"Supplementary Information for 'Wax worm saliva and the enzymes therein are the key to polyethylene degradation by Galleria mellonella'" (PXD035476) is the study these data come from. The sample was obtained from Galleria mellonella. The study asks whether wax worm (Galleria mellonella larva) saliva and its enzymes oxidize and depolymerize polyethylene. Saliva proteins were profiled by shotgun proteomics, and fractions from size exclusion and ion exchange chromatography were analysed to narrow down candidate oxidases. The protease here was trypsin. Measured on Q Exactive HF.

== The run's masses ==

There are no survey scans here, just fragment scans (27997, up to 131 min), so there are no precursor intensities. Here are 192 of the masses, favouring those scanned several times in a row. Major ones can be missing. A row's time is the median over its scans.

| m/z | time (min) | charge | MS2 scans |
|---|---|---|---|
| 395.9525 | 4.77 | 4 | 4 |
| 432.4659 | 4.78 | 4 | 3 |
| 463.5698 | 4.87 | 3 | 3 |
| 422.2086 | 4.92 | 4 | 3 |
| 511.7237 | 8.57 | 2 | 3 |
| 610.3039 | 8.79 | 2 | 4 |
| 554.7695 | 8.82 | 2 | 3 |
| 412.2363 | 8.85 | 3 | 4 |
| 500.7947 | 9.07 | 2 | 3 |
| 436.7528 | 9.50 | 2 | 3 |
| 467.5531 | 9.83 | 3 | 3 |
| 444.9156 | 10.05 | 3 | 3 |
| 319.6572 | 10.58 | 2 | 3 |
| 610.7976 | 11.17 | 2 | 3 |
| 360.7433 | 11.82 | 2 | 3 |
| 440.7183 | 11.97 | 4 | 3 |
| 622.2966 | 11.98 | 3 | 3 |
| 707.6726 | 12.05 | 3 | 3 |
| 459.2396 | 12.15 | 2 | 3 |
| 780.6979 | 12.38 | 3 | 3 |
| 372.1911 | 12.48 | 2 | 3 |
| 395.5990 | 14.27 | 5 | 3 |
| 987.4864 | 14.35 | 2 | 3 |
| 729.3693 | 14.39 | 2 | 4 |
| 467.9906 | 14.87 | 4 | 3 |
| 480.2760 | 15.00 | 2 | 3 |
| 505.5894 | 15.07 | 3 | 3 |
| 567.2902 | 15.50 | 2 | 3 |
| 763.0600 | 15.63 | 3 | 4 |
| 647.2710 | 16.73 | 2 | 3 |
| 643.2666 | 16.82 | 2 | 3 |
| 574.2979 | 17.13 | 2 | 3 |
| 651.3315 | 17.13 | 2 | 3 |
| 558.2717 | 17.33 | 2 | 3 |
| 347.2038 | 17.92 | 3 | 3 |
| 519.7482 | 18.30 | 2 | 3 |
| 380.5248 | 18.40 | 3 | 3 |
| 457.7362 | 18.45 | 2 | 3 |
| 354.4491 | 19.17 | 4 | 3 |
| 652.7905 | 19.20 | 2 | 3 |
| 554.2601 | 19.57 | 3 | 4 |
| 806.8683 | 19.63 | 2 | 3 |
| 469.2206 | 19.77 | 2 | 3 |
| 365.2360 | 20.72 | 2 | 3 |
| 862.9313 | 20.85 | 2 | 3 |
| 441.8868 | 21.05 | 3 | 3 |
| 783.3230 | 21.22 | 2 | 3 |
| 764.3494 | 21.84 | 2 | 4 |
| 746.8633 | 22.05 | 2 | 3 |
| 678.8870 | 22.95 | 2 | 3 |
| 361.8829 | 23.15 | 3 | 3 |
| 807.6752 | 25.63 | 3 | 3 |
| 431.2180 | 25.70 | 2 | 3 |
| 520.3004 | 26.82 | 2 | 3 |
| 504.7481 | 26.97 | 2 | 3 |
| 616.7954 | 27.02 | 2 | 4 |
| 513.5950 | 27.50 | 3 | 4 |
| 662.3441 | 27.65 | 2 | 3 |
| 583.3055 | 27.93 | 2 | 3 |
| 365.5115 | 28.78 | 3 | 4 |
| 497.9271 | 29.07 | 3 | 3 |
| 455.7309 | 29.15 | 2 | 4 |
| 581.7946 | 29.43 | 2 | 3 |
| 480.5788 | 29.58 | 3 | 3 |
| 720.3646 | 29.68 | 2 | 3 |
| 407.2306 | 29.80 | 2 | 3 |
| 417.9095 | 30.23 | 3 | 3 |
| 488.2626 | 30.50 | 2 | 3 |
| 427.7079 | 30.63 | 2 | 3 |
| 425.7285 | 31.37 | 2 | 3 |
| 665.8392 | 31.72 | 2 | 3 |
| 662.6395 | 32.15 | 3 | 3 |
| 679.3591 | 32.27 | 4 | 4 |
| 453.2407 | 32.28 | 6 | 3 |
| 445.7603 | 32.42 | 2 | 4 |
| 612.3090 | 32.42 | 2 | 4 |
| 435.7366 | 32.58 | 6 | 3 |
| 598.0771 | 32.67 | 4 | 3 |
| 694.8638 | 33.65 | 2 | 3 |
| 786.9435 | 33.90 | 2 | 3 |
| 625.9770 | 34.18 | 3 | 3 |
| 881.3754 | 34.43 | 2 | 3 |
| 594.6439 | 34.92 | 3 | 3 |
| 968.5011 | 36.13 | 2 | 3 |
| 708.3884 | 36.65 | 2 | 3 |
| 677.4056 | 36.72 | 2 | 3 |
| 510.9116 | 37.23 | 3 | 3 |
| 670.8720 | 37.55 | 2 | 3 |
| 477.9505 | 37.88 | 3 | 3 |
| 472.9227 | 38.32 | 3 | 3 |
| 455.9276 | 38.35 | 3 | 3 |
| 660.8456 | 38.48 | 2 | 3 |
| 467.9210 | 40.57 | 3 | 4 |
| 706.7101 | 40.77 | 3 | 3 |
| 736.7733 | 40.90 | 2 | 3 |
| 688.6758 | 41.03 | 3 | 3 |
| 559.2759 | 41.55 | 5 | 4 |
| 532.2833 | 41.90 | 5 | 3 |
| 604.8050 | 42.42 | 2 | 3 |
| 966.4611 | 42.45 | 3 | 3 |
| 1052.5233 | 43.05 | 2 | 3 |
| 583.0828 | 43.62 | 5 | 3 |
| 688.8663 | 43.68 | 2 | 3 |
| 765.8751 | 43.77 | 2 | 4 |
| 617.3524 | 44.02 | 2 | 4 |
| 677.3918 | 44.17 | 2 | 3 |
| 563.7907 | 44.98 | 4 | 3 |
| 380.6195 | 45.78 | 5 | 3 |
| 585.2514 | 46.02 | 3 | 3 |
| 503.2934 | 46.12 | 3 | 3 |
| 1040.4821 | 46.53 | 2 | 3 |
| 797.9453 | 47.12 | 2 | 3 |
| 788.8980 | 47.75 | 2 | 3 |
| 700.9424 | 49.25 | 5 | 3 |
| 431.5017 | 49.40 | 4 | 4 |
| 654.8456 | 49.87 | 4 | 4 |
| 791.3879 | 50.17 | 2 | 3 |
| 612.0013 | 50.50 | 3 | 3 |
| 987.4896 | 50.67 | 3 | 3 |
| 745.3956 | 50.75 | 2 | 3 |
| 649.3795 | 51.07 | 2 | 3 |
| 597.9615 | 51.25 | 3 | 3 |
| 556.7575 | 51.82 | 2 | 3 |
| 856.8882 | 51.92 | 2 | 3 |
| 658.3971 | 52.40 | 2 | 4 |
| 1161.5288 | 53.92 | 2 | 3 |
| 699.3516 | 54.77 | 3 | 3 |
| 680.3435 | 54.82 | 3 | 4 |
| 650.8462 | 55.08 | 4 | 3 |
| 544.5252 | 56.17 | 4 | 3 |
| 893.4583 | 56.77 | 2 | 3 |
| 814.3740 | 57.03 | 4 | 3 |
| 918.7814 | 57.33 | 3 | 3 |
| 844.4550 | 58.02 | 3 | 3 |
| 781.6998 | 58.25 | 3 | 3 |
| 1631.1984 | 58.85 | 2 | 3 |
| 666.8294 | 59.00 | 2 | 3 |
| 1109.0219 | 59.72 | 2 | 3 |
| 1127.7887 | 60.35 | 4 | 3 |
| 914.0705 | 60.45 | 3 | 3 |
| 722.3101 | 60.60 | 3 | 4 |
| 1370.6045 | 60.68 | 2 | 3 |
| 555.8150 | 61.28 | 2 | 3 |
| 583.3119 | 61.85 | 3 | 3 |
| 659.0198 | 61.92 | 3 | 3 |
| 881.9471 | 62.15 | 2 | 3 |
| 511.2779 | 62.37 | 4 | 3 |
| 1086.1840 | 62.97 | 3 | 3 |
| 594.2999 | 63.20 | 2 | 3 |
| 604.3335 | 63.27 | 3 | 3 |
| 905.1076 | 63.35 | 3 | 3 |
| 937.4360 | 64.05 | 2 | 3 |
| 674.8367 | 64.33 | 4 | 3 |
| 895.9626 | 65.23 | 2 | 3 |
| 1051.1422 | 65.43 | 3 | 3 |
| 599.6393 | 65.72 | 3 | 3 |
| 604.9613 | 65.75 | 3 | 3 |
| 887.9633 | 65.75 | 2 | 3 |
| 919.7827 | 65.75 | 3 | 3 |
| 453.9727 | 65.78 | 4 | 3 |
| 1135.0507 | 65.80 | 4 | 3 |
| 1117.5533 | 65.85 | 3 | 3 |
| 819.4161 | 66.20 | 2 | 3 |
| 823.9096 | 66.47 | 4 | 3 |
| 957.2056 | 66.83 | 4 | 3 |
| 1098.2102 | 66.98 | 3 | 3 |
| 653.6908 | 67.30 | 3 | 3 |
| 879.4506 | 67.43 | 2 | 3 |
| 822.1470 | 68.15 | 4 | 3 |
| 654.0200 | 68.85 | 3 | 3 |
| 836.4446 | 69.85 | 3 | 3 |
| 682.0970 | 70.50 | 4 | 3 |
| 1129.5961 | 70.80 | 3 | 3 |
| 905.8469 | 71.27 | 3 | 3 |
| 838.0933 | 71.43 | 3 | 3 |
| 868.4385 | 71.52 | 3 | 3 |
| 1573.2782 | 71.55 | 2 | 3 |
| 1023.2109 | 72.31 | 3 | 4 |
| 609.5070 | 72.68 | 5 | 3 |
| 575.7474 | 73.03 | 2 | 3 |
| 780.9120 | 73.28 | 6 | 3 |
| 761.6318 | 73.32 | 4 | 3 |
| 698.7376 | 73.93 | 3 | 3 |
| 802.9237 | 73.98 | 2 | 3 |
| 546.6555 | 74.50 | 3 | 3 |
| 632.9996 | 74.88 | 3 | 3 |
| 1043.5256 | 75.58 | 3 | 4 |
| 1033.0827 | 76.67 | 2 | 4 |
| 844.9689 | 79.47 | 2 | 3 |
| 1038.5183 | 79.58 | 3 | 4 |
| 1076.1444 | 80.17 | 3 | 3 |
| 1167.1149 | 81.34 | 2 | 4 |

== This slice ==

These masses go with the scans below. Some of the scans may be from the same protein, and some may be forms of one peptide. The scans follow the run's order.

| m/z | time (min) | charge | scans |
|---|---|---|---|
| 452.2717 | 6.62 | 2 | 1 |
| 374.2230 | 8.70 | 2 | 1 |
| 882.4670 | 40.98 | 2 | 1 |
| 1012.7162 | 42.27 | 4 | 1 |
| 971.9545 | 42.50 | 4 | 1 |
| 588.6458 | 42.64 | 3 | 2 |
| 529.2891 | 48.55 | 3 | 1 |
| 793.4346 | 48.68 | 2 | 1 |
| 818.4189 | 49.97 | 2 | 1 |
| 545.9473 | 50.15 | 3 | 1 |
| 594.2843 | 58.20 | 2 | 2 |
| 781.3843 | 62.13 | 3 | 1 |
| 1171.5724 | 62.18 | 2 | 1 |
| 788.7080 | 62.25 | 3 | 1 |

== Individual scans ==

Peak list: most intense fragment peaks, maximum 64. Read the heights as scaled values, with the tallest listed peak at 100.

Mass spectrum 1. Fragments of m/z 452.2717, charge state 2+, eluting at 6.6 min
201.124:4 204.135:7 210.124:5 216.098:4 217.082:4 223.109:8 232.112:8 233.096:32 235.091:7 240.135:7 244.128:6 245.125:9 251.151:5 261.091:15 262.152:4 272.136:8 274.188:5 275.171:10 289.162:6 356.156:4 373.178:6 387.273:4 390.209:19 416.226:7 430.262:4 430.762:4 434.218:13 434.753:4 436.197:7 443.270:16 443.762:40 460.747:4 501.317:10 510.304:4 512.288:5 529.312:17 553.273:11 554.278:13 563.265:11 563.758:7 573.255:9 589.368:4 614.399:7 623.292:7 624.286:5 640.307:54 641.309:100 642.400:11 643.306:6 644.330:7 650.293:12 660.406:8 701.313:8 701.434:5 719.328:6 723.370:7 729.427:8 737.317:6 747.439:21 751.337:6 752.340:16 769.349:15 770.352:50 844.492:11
Rank 1: RSATILSR (0.95)
Identified fragments:
262.152 y2 +SR
589.368 y5 +TIL
660.406 y6 +A
747.439 y7 +S
416.226 b4
529.312 b5 +I
642.400 b6 +L
729.427 b7 +S
245.125 y2-NH3
512.288 b5-NH3
501.317 a5
614.399 a6
701.434 a7
443.270 prec-H2O(2+)
443.762 prec-NH3(2+)

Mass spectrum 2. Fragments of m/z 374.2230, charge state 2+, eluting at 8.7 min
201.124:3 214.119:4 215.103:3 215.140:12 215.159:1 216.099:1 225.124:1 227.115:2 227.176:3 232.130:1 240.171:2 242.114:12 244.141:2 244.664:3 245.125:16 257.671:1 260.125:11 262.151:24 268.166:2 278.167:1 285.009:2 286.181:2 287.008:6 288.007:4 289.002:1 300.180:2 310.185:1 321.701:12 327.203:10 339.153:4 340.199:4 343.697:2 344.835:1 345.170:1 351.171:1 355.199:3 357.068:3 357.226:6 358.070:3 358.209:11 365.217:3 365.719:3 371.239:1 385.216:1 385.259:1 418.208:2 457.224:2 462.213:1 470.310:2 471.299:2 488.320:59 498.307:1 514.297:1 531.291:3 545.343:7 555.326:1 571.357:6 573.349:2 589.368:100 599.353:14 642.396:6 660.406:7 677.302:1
Compared with scan 1, this peptide measures about 156.10 Da lighter. Shared peaks include that scan's y2, y5 and y6. Moved by the same mass: that scan's b4 to 260.125 (b3 here).
Rank 1: SATILSR (0.98)
Identified fragments:
262.151 y2 +SR
488.320 y4 +IL
244.664 y4(2+)
589.368 y5 +T
660.406 y6 +A
260.125 b3 +SAT
244.141 y2-H2O
245.125 y2-NH3
357.226 y3-H2O
358.209 y3-NH3
470.310 y4-H2O
471.299 y4-NH3
571.357 y5-H2O
286.181 y5-H2O(2+)
642.396 y6-H2O
321.701 y6-H2O(2+)
242.114 b3-H2O
355.199 b4-H2O
232.130 a3
365.217 prec-H2O(2+)
201.124 int(LS)
215.140 int(TI)
227.176 int(IL)

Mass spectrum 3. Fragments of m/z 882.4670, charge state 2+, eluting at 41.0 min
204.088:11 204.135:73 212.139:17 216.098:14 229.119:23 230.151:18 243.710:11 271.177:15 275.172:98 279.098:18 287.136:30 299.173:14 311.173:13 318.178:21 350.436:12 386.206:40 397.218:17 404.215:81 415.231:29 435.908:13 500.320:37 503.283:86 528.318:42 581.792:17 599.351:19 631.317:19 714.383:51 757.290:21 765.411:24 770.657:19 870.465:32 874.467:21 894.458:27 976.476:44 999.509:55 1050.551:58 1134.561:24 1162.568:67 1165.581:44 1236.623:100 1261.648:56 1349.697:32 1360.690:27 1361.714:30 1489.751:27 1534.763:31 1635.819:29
Rank 1: KTGGAIADGVEYVVEAGK (0.99)
Identified fragments:
204.135 y2 +GK
275.172 y3 +A
404.215 y4 +E
503.283 y5 +V
765.411 y7 +YV
894.458 y8 +E
1050.551 y10 +GV
1165.581 y11 +D
1236.623 y12 +A
1349.697 y13 +I
1534.763 y16 +GGA
1635.819 y17 +T
230.151 b2 +KT
415.231 b5 +GGA
528.318 b6 +I
599.351 b7 +A
714.383 b8 +D
386.206 b9(2+) +G
870.465 b10 +V
999.509 b11 +E
1162.568 b12 +Y
581.792 b12(2+)
1261.648 b13 +V
631.317 b13(2+)
1360.690 b14 +V
1489.751 b15 +E
212.139 b2-H2O
397.218 b5-H2O
500.320 a6
216.098 int(TGG)
229.119 int(VE)
287.136 int(TGGA)
299.173 int(GGAI)

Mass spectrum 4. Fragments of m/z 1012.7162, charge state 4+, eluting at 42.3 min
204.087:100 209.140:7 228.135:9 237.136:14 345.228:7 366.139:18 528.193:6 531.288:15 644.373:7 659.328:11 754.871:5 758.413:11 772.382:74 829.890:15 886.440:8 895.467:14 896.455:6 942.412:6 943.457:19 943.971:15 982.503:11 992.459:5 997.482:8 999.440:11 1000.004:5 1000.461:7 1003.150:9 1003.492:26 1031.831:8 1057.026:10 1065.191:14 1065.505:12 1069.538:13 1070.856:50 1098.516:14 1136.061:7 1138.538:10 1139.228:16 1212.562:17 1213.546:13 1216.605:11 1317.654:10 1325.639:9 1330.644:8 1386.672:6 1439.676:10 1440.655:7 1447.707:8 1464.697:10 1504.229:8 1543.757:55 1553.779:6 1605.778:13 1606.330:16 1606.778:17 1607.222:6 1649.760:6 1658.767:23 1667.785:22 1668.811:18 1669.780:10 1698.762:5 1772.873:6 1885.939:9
Rank 1: HVNGTTEGVNINIDPETFSSHNIGEAVR plus an N-glycan near 1038 Da; its composition is open, taking the precursor as the M+2 isotope peak (0.90)
Identified fragments:
345.228 y3 +AVR
531.288 y5 +GE
644.373 y6 +I
758.413 y7 +N
895.467 y8 +H
982.503 y9 +S
1069.538 y10 +S
1216.605 y11 +F
1317.654 y12 +T
659.328 y12(2+)
1543.757 y14 +PE
772.382 y14(2+)
1658.767 y15 +D
829.890 y15(2+)
886.440 y16(2+) +I
1885.939 y17 +N
943.457 y17(2+)
1000.004 y18(2+) +I
1057.026 y19(2+) +N
237.136 b2 +HV
1464.697 b14
992.459 b10-NH3
1447.707 b14-NH3
209.140 a2
204.087 ox HexNAc
366.139 ox HexHexNAc
528.193 ox Hex2HexNAc
1003.150 Y0(3+)
1070.856 Y1(3+)
1138.538 Y2(3+)
1504.229 Y0(2+)
1605.778 Y1(2+)
228.135 int(NI)
1003.492 Y0(3+) iso1

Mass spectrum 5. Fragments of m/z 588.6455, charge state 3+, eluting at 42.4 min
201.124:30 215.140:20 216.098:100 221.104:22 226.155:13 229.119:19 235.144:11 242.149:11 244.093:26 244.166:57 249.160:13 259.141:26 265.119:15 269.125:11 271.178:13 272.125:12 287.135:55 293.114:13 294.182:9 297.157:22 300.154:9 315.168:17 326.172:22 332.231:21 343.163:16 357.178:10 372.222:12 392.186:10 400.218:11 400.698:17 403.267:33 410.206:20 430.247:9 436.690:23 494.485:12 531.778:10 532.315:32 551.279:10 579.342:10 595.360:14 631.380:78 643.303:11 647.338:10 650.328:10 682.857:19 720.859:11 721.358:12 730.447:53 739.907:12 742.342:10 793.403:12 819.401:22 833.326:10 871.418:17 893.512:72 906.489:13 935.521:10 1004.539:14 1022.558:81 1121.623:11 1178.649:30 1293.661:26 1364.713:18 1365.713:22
Rank 1: TGGAIADGVEYVVEAGKK (0.99)
Identified fragments:
332.231 y3 +GKK
403.267 y4 +A
532.315 y5 +E
631.380 y6 +V
730.447 y7 +V
893.512 y8 +Y
1022.558 y9 +E
1121.623 y10 +V
1178.649 y11 +G
1293.661 y12 +D
647.338 y12(2+)
1364.713 y13 +A
682.857 y13(2+)
216.098 b3 +TGG
287.135 b4 +A
400.218 b5 +I
643.303 b8 +ADG
871.418 b10 +VE
1004.539 y9-H2O
269.125 b4-H2O
259.141 a4
372.222 a5
201.124 int(VE-CO)
229.119 int(VE)
242.149 int(GAI)
244.093 int(ADG)
265.119 int(EY-CO)
272.125 int(DGV)
293.114 int(EY)
300.154 int(IAD)
343.163 int(ADGV)
357.178 int(IADG)
392.186 int(VEY)
1365.713 y13 iso1

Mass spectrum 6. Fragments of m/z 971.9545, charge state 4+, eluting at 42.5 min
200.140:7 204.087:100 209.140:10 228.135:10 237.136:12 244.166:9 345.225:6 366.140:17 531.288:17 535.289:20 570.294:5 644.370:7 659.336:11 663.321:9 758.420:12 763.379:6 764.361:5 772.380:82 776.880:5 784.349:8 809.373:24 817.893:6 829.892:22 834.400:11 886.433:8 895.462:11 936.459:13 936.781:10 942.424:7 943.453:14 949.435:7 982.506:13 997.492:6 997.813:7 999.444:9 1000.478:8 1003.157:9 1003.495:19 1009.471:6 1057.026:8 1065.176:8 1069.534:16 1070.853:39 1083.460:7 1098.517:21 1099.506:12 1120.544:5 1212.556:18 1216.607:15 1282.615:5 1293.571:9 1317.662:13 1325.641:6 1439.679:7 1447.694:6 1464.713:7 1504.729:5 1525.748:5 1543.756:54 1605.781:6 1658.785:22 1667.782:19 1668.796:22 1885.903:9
Rank 1: HVNGTTEGVNINIDPETFSSHNIGEAVR, glycosylated (about 876 Da of glycan, composition uncertain), taking the precursor as the M+1 isotope peak (0.90)
Identified fragments:
345.225 y3 +AVR
531.288 y5 +GE
644.370 y6 +I
758.420 y7 +N
895.462 y8 +H
982.506 y9 +S
1069.534 y10 +S
1216.607 y11 +F
1317.662 y12 +T
659.336 y12(2+)
1543.756 y14 +PE
772.380 y14(2+)
1658.785 y15 +D
829.892 y15(2+)
886.433 y16(2+) +I
1885.903 y17 +N
943.453 y17(2+)
1057.026 y19(2+) +NI
237.136 b2 +HV
1009.471 b10
1464.713 b14
1525.748 y14-H2O
763.379 y14-H2O(2+)
1447.694 b14-NH3
209.140 a2
204.087 ox HexNAc
366.140 ox HexHexNAc
1003.157 Y0(3+)
1070.853 Y1(3+)
1605.781 Y1(2+)
200.140 int(NI-CO)
228.135 int(NI)
1003.495 Y0(3+) iso1

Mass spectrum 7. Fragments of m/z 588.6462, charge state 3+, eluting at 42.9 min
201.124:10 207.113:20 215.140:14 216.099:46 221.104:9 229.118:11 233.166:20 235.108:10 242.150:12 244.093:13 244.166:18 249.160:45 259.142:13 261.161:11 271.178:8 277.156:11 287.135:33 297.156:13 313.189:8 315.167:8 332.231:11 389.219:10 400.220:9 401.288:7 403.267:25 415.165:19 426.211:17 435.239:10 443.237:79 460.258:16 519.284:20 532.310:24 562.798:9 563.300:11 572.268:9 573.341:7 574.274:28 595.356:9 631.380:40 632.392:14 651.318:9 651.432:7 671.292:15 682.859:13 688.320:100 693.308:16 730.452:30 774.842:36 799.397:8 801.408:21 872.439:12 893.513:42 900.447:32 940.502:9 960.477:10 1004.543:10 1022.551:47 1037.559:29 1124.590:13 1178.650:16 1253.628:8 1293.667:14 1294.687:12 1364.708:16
Same precursor as scan 5. Recurring here: scan 5's y6, y7, y8, y9, y11, y12, y13 and y13(2+).
Rank 1: TGGAIADGVEYVVEAGKK (0.99)
Identified fragments:
332.231 y3 +GKK
403.267 y4 +A
532.310 y5 +E
631.380 y6 +V
730.452 y7 +V
893.513 y8 +Y
1022.551 y9 +E
1178.650 y11 +GV
1293.667 y12 +D
1364.708 y13 +A
682.859 y13(2+)
216.099 b3 +TGG
287.135 b4 +A
400.220 b5 +I
1004.543 y9-H2O
259.142 a4
242.150 int(GAI)
244.093 int(ADG)
313.189 int(GAIA)
Likely also present: FLQAIDSNAINMPNGR, charge 3, m/z 587.63; its peaks: b2 261.161, b3 389.219, y4 443.237, b4 460.258, b5 573.341, y5 574.274, y6 688.320, y7 801.408, y8 872.439, b9 960.477

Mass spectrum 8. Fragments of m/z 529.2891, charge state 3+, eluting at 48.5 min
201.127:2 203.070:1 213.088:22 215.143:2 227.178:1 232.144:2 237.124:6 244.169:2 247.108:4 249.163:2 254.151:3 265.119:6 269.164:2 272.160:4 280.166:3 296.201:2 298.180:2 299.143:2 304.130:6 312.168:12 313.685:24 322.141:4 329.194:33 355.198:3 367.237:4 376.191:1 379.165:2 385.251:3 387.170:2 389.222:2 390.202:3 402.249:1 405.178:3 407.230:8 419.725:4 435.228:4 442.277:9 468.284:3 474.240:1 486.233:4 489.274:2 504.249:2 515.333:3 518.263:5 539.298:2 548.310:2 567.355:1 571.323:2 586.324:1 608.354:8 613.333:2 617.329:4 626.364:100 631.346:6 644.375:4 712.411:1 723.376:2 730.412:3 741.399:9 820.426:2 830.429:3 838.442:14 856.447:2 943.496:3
Rank 1: YTGILTVPDPSIPGR (0.90)
Identified fragments:
232.144 y2 +GR
329.194 y3 +P
442.277 y4 +I
626.364 y6 +PS
313.685 y6(2+)
838.442 y8 +PD
419.725 y8(2+)
265.119 b2 +YT
322.141 b3 +G
435.228 b4 +I
548.310 b5 +L
312.168 y3-NH3
608.354 y6-H2O
723.376 y7-H2O
820.426 y8-H2O
247.108 b2-H2O
304.130 b3-H2O
631.346 b6-H2O
730.412 b7-H2O
237.124 a2
407.230 a4
213.088 int(PD)
227.178 int(IL)
254.151 int(TGI-H2O)
272.160 int(TGI)
355.198 int(SIPG)

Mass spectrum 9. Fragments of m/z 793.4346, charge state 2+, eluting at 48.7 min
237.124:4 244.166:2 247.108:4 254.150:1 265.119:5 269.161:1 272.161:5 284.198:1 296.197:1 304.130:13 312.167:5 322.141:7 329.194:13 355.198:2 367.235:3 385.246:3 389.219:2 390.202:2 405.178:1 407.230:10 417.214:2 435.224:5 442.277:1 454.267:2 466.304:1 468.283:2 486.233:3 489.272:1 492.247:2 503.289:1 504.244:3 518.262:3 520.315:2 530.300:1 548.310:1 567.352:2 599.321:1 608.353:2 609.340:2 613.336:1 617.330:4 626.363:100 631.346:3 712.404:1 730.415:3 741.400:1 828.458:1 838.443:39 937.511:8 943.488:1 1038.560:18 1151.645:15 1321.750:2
The same neutral mass as scan 8, in a different charge state and at about the same time. Recurring here: scan 8's b2, b3, b4, b5, y3, y4, y6 and y8.
Rank 1: YTGILTVPDPSIPGR (0.99)
Identified fragments:
329.194 y3 +PGR
442.277 y4 +I
626.363 y6 +PS
838.443 y8 +PD
937.511 y9 +V
1038.560 y10 +T
1151.645 y11 +L
1321.750 y13 +GI
265.119 b2 +YT
322.141 b3 +G
435.224 b4 +I
548.310 b5 +L
312.167 y3-NH3
608.353 y6-H2O
609.340 y6-NH3
247.108 b2-H2O
304.130 b3-H2O
417.214 b4-H2O
530.300 b5-H2O
631.346 b6-H2O
730.415 b7-H2O
237.124 a2
407.230 a4
520.315 a5
254.150 int(TGI-H2O)
272.161 int(TGI)
284.198 int(GIL)
355.198 int(SIPG)
385.246 int(TGIL)

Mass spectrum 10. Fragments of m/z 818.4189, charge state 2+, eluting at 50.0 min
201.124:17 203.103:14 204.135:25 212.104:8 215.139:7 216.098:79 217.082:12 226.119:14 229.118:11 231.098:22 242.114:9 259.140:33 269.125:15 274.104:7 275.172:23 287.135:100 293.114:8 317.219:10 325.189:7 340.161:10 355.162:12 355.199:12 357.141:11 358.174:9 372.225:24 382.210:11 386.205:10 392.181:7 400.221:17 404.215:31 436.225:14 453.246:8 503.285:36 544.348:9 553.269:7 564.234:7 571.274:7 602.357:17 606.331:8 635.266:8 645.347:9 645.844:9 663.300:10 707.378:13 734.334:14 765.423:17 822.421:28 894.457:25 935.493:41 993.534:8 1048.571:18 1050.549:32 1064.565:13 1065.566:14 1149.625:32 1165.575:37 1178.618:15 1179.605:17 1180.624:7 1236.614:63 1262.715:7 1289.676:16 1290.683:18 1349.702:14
Relative to scan 5, this peptide measures about 128.09 Da lighter. Recurring here: scan 5's b3, b4 and b5. Moved by the same mass: that scan's y3 to 204.135 (y2 here), y4 to 275.172 (y3 here), y5 to 404.215 (y4 here), y6 to 503.285 (y5 here), y7 to 602.357 (y6 here).
Rank 1: TGGAIADGVEYVVEAGK (0.99)
Identified fragments:
204.135 y2 +GK
275.172 y3 +A
404.215 y4 +E
503.285 y5 +V
602.357 y6 +V
765.423 y7 +Y
894.457 y8 +E
993.534 y9 +V
1050.549 y10 +G
1165.575 y11 +D
1236.614 y12 +A
1349.702 y13 +I
216.098 b3 +TGG
287.135 b4 +A
400.221 b5 +I
386.205 y4-H2O
269.125 b4-H2O
382.210 b5-H2O
453.246 b6-H2O
259.140 a4
372.225 a5
201.124 int(VE-CO)
229.118 int(VE)
293.114 int(EY)
392.181 int(VEY)

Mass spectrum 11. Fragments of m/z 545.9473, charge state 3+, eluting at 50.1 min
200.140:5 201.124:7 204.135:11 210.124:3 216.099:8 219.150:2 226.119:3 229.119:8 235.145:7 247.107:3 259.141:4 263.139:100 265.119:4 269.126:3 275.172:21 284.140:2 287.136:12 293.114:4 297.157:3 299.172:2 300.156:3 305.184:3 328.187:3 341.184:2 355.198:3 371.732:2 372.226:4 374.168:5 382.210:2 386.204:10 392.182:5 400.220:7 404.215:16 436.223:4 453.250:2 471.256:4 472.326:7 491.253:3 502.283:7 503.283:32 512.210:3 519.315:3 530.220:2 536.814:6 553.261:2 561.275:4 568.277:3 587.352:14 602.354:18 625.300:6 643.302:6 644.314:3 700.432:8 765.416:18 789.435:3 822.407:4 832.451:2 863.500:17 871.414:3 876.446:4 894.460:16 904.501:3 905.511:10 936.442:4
The same neutral mass as scan 10, at another charge and at about the same time. Shared peaks include that scan's b5, y2, y3, y4, y5, y6, y7 and y8.
Rank 1: TGGAIADGVEYVVEAGK (0.99)
Identified fragments:
204.135 y2 +GK
275.172 y3 +A
404.215 y4 +E
503.283 y5 +V
602.354 y6 +V
765.416 y7 +Y
894.460 y8 +E
216.099 b3 +TGG
287.136 b4 +A
400.220 b5 +I
471.256 b6 +A
643.302 b8 +DG
871.414 b10 +VE
386.204 y4-H2O
876.446 y8-H2O
269.126 b4-H2O
382.210 b5-H2O
453.250 b6-H2O
568.277 b7-H2O
625.300 b8-H2O
259.141 a4
372.226 a5
201.124 int(VE-CO)
229.119 int(VE)
235.145 int(YV-CO)
263.139 int(YV)
265.119 int(EY-CO)
293.114 int(EY)
299.172 int(GGAI)
300.156 int(IAD)
328.187 int(VVE)
392.182 int(VEY)
491.253 int(VEYV)

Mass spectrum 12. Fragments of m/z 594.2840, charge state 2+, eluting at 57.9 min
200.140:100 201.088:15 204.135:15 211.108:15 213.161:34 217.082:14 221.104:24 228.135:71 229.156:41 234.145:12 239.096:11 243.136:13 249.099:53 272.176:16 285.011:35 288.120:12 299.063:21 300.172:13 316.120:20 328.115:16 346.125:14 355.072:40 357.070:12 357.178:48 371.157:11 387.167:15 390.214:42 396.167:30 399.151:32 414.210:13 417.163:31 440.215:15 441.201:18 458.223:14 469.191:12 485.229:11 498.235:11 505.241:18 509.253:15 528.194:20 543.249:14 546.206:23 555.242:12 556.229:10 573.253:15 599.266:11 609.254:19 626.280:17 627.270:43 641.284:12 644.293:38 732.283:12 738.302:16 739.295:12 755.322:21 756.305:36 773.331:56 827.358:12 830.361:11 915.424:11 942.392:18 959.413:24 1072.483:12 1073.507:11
Rank 1: NLETDAEWLP (0.99)
Identified fragments:
229.156 y2 +LP
1073.507 y9
228.135 b2 +NL
357.178 b3 +E
458.223 b4 +T
573.253 b5 +D
644.293 b6 +A
773.331 b7 +E
959.413 b8 +W
1072.483 b9 +L
211.108 b2-NH3
440.215 b4-H2O
441.201 b4-NH3
555.242 b5-H2O
556.229 b5-NH3
626.280 b6-H2O
627.270 b6-NH3
755.322 b7-H2O
756.305 b7-NH3
942.392 b8-NH3
200.140 a2
201.088 int(AE)
217.082 int(TD)
243.136 int(LE)
272.176 int(WL-CO)
288.120 int(TDA)
300.172 int(WL)
328.115 int(ETD-H2O)
346.125 int(ETD)
387.167 int(AEW)
417.163 int(ETDA)

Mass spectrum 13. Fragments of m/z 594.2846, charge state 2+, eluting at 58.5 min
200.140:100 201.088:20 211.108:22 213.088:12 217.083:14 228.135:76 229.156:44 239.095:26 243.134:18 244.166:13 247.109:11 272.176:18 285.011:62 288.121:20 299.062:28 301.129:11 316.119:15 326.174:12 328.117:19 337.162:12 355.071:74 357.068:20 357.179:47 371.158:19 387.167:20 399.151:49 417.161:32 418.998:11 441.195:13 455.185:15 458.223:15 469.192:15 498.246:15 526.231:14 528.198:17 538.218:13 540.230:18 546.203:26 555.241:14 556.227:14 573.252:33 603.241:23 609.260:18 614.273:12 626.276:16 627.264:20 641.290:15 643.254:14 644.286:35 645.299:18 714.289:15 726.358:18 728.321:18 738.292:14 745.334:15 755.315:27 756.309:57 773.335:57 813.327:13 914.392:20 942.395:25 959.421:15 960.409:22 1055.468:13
Same precursor as scan 12. Shared peaks include that scan's b2, b3, b4, b5, b6, b7, b8 and y2.
Rank 1: NLETDAEWLP (0.99)
Identified fragments:
229.156 y2 +LP
228.135 b2 +NL
357.179 b3 +E
458.223 b4 +T
573.252 b5 +D
644.286 b6 +A
773.335 b7 +E
959.421 b8 +W
211.108 b2-NH3
441.195 b4-NH3
555.241 b5-H2O
556.227 b5-NH3
626.276 b6-H2O
627.264 b6-NH3
755.315 b7-H2O
756.309 b7-NH3
942.395 b8-NH3
1055.468 b9-NH3
200.140 a2
745.334 a7
201.088 int(AE)
217.083 int(TD)
243.134 int(LE)
288.121 int(TDA)
387.167 int(AEW)
417.161 int(ETDA)

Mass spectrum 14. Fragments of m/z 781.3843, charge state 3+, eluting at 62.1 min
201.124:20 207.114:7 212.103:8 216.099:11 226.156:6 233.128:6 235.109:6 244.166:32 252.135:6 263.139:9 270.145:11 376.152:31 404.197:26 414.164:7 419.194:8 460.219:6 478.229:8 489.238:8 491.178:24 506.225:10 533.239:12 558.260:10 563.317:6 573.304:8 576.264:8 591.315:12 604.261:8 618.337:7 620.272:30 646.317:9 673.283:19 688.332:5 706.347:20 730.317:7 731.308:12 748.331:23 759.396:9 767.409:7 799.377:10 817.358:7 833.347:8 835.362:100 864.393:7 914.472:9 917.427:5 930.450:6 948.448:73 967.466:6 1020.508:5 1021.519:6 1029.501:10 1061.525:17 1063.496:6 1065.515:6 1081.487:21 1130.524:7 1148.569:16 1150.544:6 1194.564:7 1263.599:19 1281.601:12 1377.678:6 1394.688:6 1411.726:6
Rank 1: LSSFGVDPYDLSIISQSEC[Carbamidomethyl]PK (0.99)
Identified fragments:
244.166 y2 +PK
404.197 y3 +C[Carbamidomethyl]
533.239 y4 +E
620.272 y5 +S
748.331 y6 +Q
835.362 y7 +S
948.448 y8 +I
1061.525 y9 +I
1148.569 y10 +S
201.124 b2 +LS
591.315 b6
706.347 b7 +D
1081.487 b10 +PYD
1194.564 b11 +L
1281.601 b12 +S
1394.688 b13 +I
226.156 y2-H2O
730.317 y6-H2O
731.308 y6-NH3
817.358 y7-H2O
917.427 y16-NH3(2+)
270.145 b3-H2O
573.304 b6-H2O
688.332 b7-H2O
1263.599 b12-H2O
563.317 a6
207.114 int(SF-CO)
216.099 int(SQ)
235.109 int(SF)
376.152 int(DPY)
419.194 int(FGVD)
489.238 int(PYDL)
491.178 int(DPYD)
576.264 int(PYDLS)

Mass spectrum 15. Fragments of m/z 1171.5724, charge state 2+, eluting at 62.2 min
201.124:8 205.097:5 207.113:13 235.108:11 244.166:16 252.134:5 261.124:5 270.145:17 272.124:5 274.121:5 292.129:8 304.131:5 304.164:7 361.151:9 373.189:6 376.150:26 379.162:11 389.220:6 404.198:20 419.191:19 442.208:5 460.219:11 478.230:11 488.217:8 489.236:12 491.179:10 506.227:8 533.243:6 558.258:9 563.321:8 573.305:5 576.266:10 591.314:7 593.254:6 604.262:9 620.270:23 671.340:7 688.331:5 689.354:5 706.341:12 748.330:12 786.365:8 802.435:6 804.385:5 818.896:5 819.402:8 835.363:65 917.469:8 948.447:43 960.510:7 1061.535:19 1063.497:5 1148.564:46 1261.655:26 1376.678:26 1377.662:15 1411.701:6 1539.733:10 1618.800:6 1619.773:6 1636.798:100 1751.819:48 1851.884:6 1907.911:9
Same neutral mass as scan 14, at another charge and at about the same time. The peaks in common include that scan's y3, y4, y5, y6, y7, y8, y9 and y10.
Rank 1: LSSFGVDPYDLSIISQSEC[Carbamidomethyl]PK (0.99)
Identified fragments:
244.166 y2 +PK
404.198 y3 +C[Carbamidomethyl]
533.243 y4 +E
620.270 y5 +S
748.330 y6 +Q
835.363 y7 +S
948.447 y8 +I
1061.535 y9 +I
1148.564 y10 +S
1261.655 y11 +L
1376.678 y12 +D
1539.733 y13 +Y
1636.798 y14 +P
818.896 y14(2+)
1751.819 y15 +D
1907.911 y17 +GV
201.124 b2 +LS
591.314 b6
706.341 b7 +D
1619.773 y14-NH3
270.145 b3-H2O
573.305 b6-H2O
688.331 b7-H2O
563.321 a6
205.097 int(FG)
207.113 int(SF-CO)
235.108 int(SF)
261.124 int(PY)
272.124 int(GVD)
274.121 int(SFG-H2O)
292.129 int(SFG)
304.164 int(FGV)
376.150 int(DPY)
379.162 int(SSFG)
419.191 int(FGVD)
489.236 int(PYDL)
491.179 int(DPYD)
576.266 int(PYDLS)
689.354 int(PYDLSI)
819.402 y14(2+) iso1

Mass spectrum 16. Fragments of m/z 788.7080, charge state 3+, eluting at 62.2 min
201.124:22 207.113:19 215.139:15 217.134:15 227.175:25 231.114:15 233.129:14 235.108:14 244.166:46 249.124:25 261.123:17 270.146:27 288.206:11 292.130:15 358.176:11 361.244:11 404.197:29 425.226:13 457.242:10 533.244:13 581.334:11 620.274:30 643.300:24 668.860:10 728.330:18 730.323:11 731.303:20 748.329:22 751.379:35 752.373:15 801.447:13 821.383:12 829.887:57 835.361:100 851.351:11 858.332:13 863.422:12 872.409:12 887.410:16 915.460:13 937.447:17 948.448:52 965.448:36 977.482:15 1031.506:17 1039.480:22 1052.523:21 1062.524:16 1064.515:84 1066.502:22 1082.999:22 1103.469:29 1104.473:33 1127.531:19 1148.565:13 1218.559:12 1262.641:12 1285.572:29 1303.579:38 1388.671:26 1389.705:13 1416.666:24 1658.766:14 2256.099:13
Against scan 14, this peptide measures about 21.97 Da heavier. The peaks in common include scan 14's y2, y3, y4, y5, y6, y7, y8 and y10. Shifted by that mass: that scan's b10 to 1103.469, b12 to 1303.579, b13 to 1416.666.
Rank 1: LSSFGVDPYDLSIISQSEC[Carbamidomethyl]PK and a sodium ion in place of a proton (+21.982 Da), position not fixed by the fragments (0.90)
Identified fragments:
244.166 y2 +PK
404.197 y3 +C[Carbamidomethyl]
533.244 y4 +E
620.274 y5 +S
748.329 y6 +Q
835.361 y7 +S
948.448 y8 +I
1148.565 y10 +SI
1658.766 y14
829.887 y14(2+)
887.410 y15(2+) +D
965.448 y17(2+) +GV
201.124 b2 +LS
1103.469 b10
1303.579 b12 +LS
1416.666 b13 +I
730.323 y6-H2O
731.303 y6-NH3
821.383 y14-NH3(2+)
270.146 b3-H2O
1285.572 b12-H2O
1388.671 a13
207.113 int(SF-CO)
227.175 int(II)
233.129 int(PY-CO)
235.108 int(SF)
261.123 int(PY)
292.130 int(SFG)
1104.473 b10 iso1

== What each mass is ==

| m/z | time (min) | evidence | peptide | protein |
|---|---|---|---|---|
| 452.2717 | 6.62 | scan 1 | RSATILSR | Apolipoprotein D-like (A0A6J1W9L8) |
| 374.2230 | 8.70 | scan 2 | SATILSR | Apolipoprotein D-like (A0A6J1W9L8) |
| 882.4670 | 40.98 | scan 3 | KTGGAIADGVEYVVEAGK | Apolipoprotein D-like (A0A6J1W9L8) |
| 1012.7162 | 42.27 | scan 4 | HVNGTTEGVNINIDPETFSSHNIGEAVR with an N-glycan of about 1038 Da, composition not settled, taking the precursor as the M+2 isotope peak | Apolipoprotein D-like (A0A6J1W9L8) |
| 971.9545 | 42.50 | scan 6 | HVNGTTEGVNINIDPETFSSHNIGEAVR, glycosylated (about 876 Da of glycan, composition uncertain), taking the precursor as the M+1 isotope peak | Apolipoprotein D-like (A0A6J1W9L8) |
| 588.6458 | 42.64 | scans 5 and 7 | TGGAIADGVEYVVEAGKK | Apolipoprotein D-like (A0A6J1W9L8) |
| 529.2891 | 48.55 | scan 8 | YTGILTVPDPSIPGR | Apolipoprotein D-like (A0A6J1W9L8) |
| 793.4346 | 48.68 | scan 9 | YTGILTVPDPSIPGR | Apolipoprotein D-like (A0A6J1W9L8) |
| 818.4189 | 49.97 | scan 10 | TGGAIADGVEYVVEAGK | Apolipoprotein D-like (A0A6J1W9L8) |
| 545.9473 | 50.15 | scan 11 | TGGAIADGVEYVVEAGK | Apolipoprotein D-like (A0A6J1W9L8) |
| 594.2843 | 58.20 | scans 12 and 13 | NLETDAEWLP | Apolipoprotein D-like (A0A6J1W9L8) |
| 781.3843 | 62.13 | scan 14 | LSSFGVDPYDLSIISQSEC[Carbamidomethyl]PK | Apolipoprotein D-like (A0A6J1W9L8) |
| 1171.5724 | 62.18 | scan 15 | LSSFGVDPYDLSIISQSEC[Carbamidomethyl]PK | Apolipoprotein D-like (A0A6J1W9L8) |
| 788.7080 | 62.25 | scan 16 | LSSFGVDPYDLSIISQSEC[Carbamidomethyl]PK plus a sodium ion in place of a proton (+21.982 Da), site not determined | Apolipoprotein D-like (A0A6J1W9L8) |

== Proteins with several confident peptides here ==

- Scans 1, 2, 3, 4, 5, 6, 7, 8, 9, 10, 11, 12, 13, 14, 15 and 16: 9 peptides of Apolipoprotein D-like (LOC113510478, A0A6J1W9L8). These scans cover residues 92-106, 146-153, 169-236 and 259-268 of its 268 residues.